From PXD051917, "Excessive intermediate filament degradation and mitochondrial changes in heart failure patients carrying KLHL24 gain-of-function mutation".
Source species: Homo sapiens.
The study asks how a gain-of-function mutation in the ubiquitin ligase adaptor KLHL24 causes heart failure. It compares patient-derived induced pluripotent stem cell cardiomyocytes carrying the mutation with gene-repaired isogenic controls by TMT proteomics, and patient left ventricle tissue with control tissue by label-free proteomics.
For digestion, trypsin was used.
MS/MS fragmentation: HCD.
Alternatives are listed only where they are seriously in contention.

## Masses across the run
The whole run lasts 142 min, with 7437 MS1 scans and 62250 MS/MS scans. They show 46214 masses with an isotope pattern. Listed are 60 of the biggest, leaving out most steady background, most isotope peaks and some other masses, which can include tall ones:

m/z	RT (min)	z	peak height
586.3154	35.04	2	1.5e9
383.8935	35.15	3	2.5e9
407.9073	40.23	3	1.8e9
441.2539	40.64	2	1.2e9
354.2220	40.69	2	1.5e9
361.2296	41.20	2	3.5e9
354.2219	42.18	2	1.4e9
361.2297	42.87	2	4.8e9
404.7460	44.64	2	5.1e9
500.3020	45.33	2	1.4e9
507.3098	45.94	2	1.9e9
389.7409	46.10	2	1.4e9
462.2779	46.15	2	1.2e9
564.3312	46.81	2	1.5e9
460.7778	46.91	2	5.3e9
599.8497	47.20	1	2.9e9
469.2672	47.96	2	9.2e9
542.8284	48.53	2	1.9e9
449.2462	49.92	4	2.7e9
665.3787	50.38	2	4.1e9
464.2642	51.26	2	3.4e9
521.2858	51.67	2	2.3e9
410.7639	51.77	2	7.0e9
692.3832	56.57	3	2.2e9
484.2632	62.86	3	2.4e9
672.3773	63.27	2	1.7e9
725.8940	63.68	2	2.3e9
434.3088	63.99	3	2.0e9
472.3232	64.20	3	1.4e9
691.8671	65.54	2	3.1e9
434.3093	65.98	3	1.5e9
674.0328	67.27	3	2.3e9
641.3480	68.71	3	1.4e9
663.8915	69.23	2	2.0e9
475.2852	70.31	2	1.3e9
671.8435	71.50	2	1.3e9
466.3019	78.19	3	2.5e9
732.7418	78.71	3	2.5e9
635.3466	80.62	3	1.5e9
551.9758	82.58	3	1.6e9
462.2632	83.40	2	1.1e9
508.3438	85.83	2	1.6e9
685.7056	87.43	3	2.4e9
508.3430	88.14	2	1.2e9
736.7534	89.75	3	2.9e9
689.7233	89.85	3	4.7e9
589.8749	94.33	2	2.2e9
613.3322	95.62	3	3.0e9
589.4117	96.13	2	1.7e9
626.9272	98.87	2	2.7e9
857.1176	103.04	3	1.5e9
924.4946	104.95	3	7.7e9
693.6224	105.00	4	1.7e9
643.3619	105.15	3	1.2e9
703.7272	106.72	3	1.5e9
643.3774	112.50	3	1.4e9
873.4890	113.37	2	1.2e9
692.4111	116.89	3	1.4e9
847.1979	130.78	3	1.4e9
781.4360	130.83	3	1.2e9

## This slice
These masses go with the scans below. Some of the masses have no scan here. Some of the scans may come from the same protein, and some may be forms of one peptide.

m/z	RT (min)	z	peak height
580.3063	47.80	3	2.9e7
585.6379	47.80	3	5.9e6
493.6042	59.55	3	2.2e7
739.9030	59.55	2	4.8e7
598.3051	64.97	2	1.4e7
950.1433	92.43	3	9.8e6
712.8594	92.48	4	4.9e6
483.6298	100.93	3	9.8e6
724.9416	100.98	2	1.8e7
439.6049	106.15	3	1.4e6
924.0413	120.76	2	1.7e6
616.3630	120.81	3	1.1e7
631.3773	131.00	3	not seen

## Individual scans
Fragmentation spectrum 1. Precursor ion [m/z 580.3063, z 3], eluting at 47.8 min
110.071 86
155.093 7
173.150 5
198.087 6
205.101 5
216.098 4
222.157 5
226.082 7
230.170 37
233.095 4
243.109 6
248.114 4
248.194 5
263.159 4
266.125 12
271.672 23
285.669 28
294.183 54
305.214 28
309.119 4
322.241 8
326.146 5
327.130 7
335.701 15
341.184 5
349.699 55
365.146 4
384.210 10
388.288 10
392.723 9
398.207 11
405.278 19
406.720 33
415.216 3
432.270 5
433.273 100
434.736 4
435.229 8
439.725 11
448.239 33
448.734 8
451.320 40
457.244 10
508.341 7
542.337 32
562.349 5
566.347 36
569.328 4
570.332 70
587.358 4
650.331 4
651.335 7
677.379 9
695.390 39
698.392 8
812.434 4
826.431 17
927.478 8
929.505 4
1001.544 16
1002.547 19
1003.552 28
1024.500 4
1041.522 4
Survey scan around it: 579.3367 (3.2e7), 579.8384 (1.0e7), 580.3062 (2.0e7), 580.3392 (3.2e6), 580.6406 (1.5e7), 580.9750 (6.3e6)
What each peak is:
110.071 imm H
198.087 int NT-H2O
205.101 int TM-CO
216.098 int NT
233.095 int TM
243.109 int QN
266.125 int HQ
285.669 b2++
305.214 tag ion
341.184 b3-NH3++
349.699 b3++
398.207 b4-NH3++
405.278 a1+
406.720 b4++
433.273 b1+
448.239 b5-H2O++
448.734 b5-NH3++
451.320 y1+
457.244 b5++
542.337 a2+
566.347 y2+
570.332 b2+
677.379 y3-H2O+
695.390 y3+
698.392 b3+
812.434 b4+
826.431 y4+
927.478 y5+
1024.500 y6-NH3+
1041.522 y6+
Sequences that fit: {"[TMTpro]-QHQNTMEDK[TMTpro]": 0.99}

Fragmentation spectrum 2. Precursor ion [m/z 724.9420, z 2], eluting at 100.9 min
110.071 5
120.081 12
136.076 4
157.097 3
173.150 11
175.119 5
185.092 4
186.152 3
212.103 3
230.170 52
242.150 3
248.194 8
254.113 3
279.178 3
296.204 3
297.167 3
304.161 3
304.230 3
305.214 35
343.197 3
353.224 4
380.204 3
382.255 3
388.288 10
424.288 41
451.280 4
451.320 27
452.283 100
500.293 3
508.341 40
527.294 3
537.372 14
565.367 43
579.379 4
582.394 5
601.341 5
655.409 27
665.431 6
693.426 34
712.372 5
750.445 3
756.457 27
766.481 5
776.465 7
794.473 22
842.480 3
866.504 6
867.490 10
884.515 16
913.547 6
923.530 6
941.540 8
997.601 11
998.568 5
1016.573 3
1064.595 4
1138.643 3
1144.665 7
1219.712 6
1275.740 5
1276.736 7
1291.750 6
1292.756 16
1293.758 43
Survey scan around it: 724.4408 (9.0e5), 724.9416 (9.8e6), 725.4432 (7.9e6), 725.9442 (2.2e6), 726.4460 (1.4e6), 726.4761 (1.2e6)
What each peak is:
120.081 imm F
242.150 int IQ
305.214 tag ion
343.197 int IQT
424.288 a1+
451.320 y1+
452.283 b1+
508.341 y2+
537.372 a2+
565.367 b2+
655.409 y3+
665.431 a3+
693.426 b3+
756.457 y4+
766.481 a4+
776.465 b4-H2O+
794.473 b4+
866.504 y5-H2O+
867.490 y5-NH3+
884.515 y5+
913.547 a5+
923.530 b5-H2O+
941.540 b5+
997.601 y6+
998.568 b6+
Sequences that fit: {"[TMTpro]-FIQTFGK[TMTpro]": 0.99}

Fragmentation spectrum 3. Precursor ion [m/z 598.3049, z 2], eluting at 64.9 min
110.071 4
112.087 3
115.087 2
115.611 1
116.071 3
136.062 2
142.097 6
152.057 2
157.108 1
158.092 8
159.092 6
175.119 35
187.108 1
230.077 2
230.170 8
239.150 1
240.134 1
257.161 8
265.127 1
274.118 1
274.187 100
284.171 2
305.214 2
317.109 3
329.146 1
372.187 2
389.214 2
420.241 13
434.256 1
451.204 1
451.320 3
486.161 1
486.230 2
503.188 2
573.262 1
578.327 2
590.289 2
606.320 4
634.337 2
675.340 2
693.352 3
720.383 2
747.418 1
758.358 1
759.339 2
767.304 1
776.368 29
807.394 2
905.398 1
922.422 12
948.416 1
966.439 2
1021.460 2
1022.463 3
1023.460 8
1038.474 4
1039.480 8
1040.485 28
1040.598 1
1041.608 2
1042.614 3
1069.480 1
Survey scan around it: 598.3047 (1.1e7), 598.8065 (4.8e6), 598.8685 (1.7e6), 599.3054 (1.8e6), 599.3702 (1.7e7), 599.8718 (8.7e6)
What each peak is:
112.087 imm R-NH3
157.108 y1-H2O+
158.092 y1-NH3+
159.092 imm W
175.119 y1+
230.077 int ND
257.161 y2-NH3+
274.118 int WS
274.187 y2+
305.214 tag ion
317.109 int SND
329.146 int NDV
372.187 y3-NH3+
389.214 y3+
420.241 b1+
486.230 y4-NH3+
503.188 int WSND
573.262 y5-NH3+
578.327 a2+
590.289 y5+
606.320 b2+
675.340 b3-H2O+
693.352 b3+
758.358 y6-H2O+
759.339 y6-NH3+
776.368 y6+
807.394 b4+
905.398 b5-NH3+
922.422 b5+
Sequences that fit: {"[TMTpro]-DWSNDVR": 0.99}

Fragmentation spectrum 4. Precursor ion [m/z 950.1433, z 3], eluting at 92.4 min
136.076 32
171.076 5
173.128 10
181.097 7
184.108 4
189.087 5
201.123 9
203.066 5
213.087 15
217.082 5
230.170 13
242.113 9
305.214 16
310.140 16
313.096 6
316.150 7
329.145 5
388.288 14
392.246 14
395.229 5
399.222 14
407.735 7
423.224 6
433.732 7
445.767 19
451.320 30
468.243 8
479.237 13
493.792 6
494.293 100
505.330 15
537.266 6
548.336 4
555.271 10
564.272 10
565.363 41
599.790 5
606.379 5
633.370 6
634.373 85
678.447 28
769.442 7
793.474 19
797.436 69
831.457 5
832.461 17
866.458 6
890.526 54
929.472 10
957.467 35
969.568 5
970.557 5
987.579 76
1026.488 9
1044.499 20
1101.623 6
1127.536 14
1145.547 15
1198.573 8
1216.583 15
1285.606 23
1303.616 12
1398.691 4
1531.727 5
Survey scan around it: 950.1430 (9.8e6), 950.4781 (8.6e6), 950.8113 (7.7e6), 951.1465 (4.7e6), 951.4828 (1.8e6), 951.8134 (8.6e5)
What each peak is:
136.076 imm Y
171.076 int ST-H2O
173.128 int SI-CO
189.087 int ST
201.123 int SI
203.066 int DS
213.087 int PD
217.082 int SE
305.214 tag ion
310.140 int PPD
316.150 int SID
392.246 b1+
423.224 int PPDL
445.767 y5++
451.320 y1+
494.293 y6++
505.330 b2+
537.266 int PPDLN
548.336 y2-NH3+
565.363 y2+
606.379 a3+
634.373 b3+
678.447 y3+
769.442 a4+
793.474 y4+
797.436 b4+
890.526 y5+
929.472 a5+
957.467 b5+
969.568 y6-H2O+
970.557 y6-NH3+
987.579 y6+
1026.488 y16++
1044.499 b6+
1101.623 y7+
1127.536 b7-H2O+
1145.547 b7+
1198.573 b8-H2O+
1216.583 b8+
1285.606 b9-H2O+
1303.616 b9+
1398.691 b10-H2O+
1531.727 b11+
Sequences that fit: {"[TMTpro]-SLEYC[Carbamidomethyl]STASIDSENPPDLNK[TMTpro]": 0.99}

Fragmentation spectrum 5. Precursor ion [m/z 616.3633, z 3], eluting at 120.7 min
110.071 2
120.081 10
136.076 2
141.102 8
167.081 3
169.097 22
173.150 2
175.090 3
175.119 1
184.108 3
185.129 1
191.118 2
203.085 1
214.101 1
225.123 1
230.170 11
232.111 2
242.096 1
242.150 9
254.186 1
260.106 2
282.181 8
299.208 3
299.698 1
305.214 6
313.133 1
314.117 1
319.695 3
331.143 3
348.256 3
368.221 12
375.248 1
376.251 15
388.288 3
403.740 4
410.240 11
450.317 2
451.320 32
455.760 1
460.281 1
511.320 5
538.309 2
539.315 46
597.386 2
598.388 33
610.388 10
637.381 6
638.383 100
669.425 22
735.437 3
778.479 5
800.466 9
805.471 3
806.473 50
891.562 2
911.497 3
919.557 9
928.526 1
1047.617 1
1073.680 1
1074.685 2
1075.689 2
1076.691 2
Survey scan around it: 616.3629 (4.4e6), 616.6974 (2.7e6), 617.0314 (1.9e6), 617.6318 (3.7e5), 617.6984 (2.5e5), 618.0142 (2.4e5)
What each peak is:
120.081 imm F
136.076 imm Y
141.102 int PA-CO
169.097 int PA
175.090 int MA-CO
185.129 int AL
203.085 int MA
232.111 int QM-CO
242.150 int LQ
260.106 int QM
282.181 int PAL
299.698 y2++
305.214 tag ion
331.143 int QMA
348.256 a1+
376.251 b1+
410.240 int PALQ
451.320 y1+
511.320 a2+
539.315 b2+
598.388 y2+
610.388 a3+
638.383 b3+
669.425 y3+
735.437 b4+
778.479 a5+
800.466 y4+
806.473 b5+
891.562 a6+
911.497 y5-NH3+
919.557 b6+
928.526 y5+
1047.617 b7+
Sequences that fit: {"[TMTpro]-AYVPALQMAFK[TMTpro]": 0.99}

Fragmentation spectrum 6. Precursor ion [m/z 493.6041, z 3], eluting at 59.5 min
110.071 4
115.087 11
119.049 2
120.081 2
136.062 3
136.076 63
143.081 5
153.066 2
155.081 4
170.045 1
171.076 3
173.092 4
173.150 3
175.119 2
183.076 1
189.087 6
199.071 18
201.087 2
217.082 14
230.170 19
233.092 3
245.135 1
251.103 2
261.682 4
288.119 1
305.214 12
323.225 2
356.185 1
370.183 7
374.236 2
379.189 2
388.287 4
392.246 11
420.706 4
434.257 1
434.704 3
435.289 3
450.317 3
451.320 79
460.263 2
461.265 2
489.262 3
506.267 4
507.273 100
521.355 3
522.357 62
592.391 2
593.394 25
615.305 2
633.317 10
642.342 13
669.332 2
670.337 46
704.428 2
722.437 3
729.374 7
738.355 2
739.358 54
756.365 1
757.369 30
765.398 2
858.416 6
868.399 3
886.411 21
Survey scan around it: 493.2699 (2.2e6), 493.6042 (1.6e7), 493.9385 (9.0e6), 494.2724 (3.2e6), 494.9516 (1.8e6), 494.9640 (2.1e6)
What each peak is:
115.087 int AA-CO
136.076 imm Y
143.081 int AA
173.092 int EA-CO
183.076 int EA-H2O
189.087 int SE-CO
199.071 int SE-H2O
201.087 int EA
217.082 int SE
233.092 int YS-H2O
251.103 int YS
261.682 y2++
288.119 int SEA
305.214 tag ion
392.246 b1+
451.320 y1+
489.262 b2-H2O+
507.273 b2+
522.357 y2+
593.394 y3+
642.342 a3+
670.337 b3+
704.428 y4-H2O+
722.437 y4+
729.374 a4+
739.358 b4-H2O+
757.369 b4+
858.416 a5+
868.399 b5-H2O+
886.411 b5+
Sequences that fit: {"[TMTpro]-SDYSEAAK[TMTpro]": 0.99}

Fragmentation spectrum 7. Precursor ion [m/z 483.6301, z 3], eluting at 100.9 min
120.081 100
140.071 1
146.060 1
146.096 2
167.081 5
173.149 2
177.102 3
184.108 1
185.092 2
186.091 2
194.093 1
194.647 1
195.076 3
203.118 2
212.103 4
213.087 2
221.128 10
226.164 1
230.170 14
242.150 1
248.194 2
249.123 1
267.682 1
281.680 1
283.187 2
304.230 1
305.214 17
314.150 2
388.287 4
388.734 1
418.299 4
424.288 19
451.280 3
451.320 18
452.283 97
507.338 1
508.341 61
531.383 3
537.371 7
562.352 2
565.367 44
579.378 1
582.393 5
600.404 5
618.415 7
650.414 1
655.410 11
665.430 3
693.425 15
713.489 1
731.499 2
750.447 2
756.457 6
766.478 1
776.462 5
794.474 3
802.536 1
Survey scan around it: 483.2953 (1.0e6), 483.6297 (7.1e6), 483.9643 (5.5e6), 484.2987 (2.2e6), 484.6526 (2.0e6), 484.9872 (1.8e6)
Same neutral mass as scan 2, in a different charge state and at about the same time. Recurring here: that scan's b1+, b2+, b3+, b4+, y1+, y2+, y3+ and y4+.
What each peak is:
120.081 imm F
221.128 int TF-CO
226.164 y1++
242.150 int IQ
249.123 int TF
305.214 tag ion
424.288 a1+
451.320 y1+
452.283 b1+
508.341 y2+
537.371 a2+
565.367 b2+
655.410 y3+
665.430 a3+
693.425 b3+
756.457 y4+
766.478 a4+
776.462 b4-H2O+
794.474 b4+
Sequences that fit: {"[TMTpro]-FIQTFGK[TMTpro]": 0.99}

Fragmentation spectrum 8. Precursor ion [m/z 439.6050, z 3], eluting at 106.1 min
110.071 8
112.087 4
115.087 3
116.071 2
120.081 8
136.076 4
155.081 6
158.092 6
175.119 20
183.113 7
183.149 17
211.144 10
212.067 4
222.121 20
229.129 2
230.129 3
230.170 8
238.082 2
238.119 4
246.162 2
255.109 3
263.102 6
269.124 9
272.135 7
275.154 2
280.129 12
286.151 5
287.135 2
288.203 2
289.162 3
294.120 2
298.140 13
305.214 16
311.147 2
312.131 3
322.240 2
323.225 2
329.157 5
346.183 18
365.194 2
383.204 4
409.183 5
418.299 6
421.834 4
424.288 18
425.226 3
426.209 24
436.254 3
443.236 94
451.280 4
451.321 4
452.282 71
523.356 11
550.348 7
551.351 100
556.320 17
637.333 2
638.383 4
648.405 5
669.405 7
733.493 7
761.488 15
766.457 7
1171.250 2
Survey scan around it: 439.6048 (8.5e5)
What each peak is:
112.087 imm R-NH3
120.081 imm F
155.081 int PG
158.092 y1-NH3+
175.119 y1+
183.149 int PL-CO
211.144 int PL
222.121 y4++
269.124 int PGN
272.135 y2-NH3+
289.162 y2+
305.214 tag ion
329.157 y3-NH3+
346.183 y3+
424.288 a1+
425.226 y4-H2O+
426.209 y4-NH3+
443.236 y4+
452.282 b1+
523.356 a2+
551.351 b2+
556.320 y5+
648.405 b3+
669.405 y6+
733.493 a4+
761.488 b4+
766.457 y7+
Sequences that fit: {"[TMTpro]-FVPLLPGNR": 0.99}

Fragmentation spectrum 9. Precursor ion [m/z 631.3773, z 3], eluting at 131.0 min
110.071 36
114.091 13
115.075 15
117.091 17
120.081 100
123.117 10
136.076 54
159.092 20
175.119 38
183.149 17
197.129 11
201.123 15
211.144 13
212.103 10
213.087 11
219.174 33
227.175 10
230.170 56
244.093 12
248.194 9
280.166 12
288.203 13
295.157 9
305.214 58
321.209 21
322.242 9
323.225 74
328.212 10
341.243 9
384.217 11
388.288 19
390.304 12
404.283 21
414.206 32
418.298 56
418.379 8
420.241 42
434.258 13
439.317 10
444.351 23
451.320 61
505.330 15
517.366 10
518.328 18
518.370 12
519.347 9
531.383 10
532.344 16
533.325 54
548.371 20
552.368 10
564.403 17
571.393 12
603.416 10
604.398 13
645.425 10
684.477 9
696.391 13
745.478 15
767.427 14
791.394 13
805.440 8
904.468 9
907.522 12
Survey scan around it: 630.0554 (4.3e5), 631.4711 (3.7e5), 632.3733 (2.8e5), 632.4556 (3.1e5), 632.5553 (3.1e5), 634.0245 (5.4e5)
What each peak is:
136.076 imm Y
175.119 y1+
288.203 y2+
305.214 tag ion
434.258 b1+
505.330 a2+
533.325 b2+
571.393 y5+
684.477 y6+
696.391 b3+
767.427 b4+
Sequences that fit: {"[TMTpro]-EVYAAAAEVLGLILR": 0.99}

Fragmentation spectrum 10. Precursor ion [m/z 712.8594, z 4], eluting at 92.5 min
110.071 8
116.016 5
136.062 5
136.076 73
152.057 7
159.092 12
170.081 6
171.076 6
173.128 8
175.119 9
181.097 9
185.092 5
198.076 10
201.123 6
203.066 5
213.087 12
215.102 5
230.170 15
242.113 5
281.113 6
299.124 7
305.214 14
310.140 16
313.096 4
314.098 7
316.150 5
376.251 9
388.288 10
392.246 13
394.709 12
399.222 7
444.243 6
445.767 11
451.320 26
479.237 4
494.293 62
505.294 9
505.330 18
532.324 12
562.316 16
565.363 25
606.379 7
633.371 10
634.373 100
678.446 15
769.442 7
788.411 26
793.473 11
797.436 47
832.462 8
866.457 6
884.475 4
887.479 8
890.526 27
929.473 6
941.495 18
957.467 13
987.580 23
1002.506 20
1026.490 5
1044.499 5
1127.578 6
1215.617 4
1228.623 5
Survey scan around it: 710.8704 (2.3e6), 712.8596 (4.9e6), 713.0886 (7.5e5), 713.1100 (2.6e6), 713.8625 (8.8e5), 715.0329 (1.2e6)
The same neutral mass as scan 4, in a different charge state and at about the same time. Recurring here: that scan's y2+, y3+, y4+, y5+, y5++, y6+, y6++ and y16++.
What each peak is:
136.076 imm Y
173.128 int SI-CO
185.092 int PD-CO
201.123 int SI
203.066 int DS
213.087 int PD
305.214 tag ion
310.140 int PPD
316.150 int SID
392.246 b1+
445.767 y5++
451.320 y1+
494.293 y6++
505.330 b2+
565.363 y2+
606.379 a3+
634.373 b3+
678.446 y3+
769.442 a4+
793.473 y4+
797.436 b4+
890.526 y5+
929.473 a5+
957.467 b5+
987.580 y6+
1026.490 y16++
1044.499 b6+
Sequences that fit: {"[TMTpro]-SLEYC[Carbamidomethyl]STASIDSENPPDLNK[TMTpro]": 0.99}

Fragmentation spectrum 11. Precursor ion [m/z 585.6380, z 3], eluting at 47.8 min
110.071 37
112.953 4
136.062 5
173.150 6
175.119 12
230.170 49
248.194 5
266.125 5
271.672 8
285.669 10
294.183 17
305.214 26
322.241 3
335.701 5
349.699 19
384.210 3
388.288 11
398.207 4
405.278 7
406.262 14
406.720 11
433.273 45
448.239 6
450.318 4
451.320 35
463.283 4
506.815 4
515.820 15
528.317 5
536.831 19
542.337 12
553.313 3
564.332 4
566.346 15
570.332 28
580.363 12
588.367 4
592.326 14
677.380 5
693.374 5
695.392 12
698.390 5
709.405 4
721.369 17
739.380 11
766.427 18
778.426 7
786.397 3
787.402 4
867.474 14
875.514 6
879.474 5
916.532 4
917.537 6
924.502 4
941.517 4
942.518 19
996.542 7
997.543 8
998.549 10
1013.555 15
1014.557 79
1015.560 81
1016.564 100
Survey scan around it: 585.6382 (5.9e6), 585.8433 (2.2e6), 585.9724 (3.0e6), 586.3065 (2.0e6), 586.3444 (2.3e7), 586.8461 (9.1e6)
Compared with scan 1, the neutral mass is about 16.00 Da heavier. Shared peaks include scan 1's b2+, b2++, b3+, b3++, b4++, y1+, y2+ and y3+.
What each peak is:
110.071 imm H
285.669 b2++
305.214 tag ion
349.699 b3++
398.207 b4-NH3++
405.278 a1+
406.720 b4++
433.273 b1+
448.239 b5-H2O++
451.320 y1+
542.337 a2+
566.346 y2+
570.332 b2+
677.380 y3-H2O+
695.392 y3+
698.390 b3+
778.426 y4-CH4SO+
879.474 y5-CH4SO+
Sequences that fit: {"[TMTpro]-QHQNTM[Oxidation]EDK[TMTpro]": 0.99}

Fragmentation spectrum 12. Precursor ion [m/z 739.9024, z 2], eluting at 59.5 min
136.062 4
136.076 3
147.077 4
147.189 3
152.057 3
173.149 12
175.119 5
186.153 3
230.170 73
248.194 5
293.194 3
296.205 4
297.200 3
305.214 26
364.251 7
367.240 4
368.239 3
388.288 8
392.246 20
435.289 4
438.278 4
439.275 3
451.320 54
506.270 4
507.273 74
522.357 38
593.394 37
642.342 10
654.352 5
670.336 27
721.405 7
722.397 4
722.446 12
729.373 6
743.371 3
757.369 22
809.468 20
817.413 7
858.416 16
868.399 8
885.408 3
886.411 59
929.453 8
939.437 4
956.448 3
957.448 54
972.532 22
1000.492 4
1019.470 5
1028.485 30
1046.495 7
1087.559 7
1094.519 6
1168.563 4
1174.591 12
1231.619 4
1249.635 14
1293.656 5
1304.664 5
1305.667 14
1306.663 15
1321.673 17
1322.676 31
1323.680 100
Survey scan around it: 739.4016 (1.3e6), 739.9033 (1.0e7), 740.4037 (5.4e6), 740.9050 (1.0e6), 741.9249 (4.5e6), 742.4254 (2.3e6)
The same neutral mass as scan 6, in a different charge state and at about the same time. Shared peaks include that scan's b1+, b2+, b3+, b4+, b5+, y1+, y2+ and y3+.
What each peak is:
136.076 imm Y
305.214 tag ion
364.251 a1+
392.246 b1+
451.320 y1+
507.273 b2+
522.357 y2+
593.394 y3+
642.342 a3+
670.336 b3+
729.373 a4+
757.369 b4+
809.468 y5+
858.416 a5+
868.399 b5-H2O+
886.411 b5+
929.453 a6+
939.437 b6-H2O+
957.448 b6+
972.532 y6+
1000.492 a7+
1028.485 b7+
1087.559 y7+
Sequences that fit: {"[TMTpro]-SDYSEAAK[TMTpro]": 0.99}

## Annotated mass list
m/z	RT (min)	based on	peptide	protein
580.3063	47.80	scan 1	[TMTpro]-QHQNTMEDK[TMTpro]	PRKDC
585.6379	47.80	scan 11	[TMTpro]-QHQNTM[Oxidation]EDK[TMTpro]	PRKDC
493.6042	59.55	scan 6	[TMTpro]-SDYSEAAK[TMTpro]	PRKDC
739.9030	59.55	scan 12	[TMTpro]-SDYSEAAK[TMTpro]	PRKDC
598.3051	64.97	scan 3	[TMTpro]-DWSNDVR	PRKDC
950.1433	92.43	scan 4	[TMTpro]-SLEYC[Carbamidomethyl]STASIDSENPPDLNK[TMTpro]	PRKDC
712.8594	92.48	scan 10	[TMTpro]-SLEYC[Carbamidomethyl]STASIDSENPPDLNK[TMTpro]	PRKDC
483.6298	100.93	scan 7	[TMTpro]-FIQTFGK[TMTpro]	PRKDC
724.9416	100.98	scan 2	[TMTpro]-FIQTFGK[TMTpro]	PRKDC
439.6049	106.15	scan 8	[TMTpro]-FVPLLPGNR	PRKDC
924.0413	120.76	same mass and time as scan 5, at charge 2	[TMTpro]-AYVPALQMAFK[TMTpro]	PRKDC
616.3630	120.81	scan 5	[TMTpro]-AYVPALQMAFK[TMTpro]	PRKDC
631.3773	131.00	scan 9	[TMTpro]-EVYAAAAEVLGLILR	PRKDC

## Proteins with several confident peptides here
- Scans 1, 2, 3, 4, 5, 6, 7, 8, 9, 10, 11 and 12: 8 peptides of DNA-dependent protein kinase catalytic subunit (PRKDC, P78527). These scans cover residues 747-757, 1194-1202, 2314-2328, 2351-2359, 2963-2970, 3010-3029, 3587-3593 and 3632-3638 of its 4128 residues.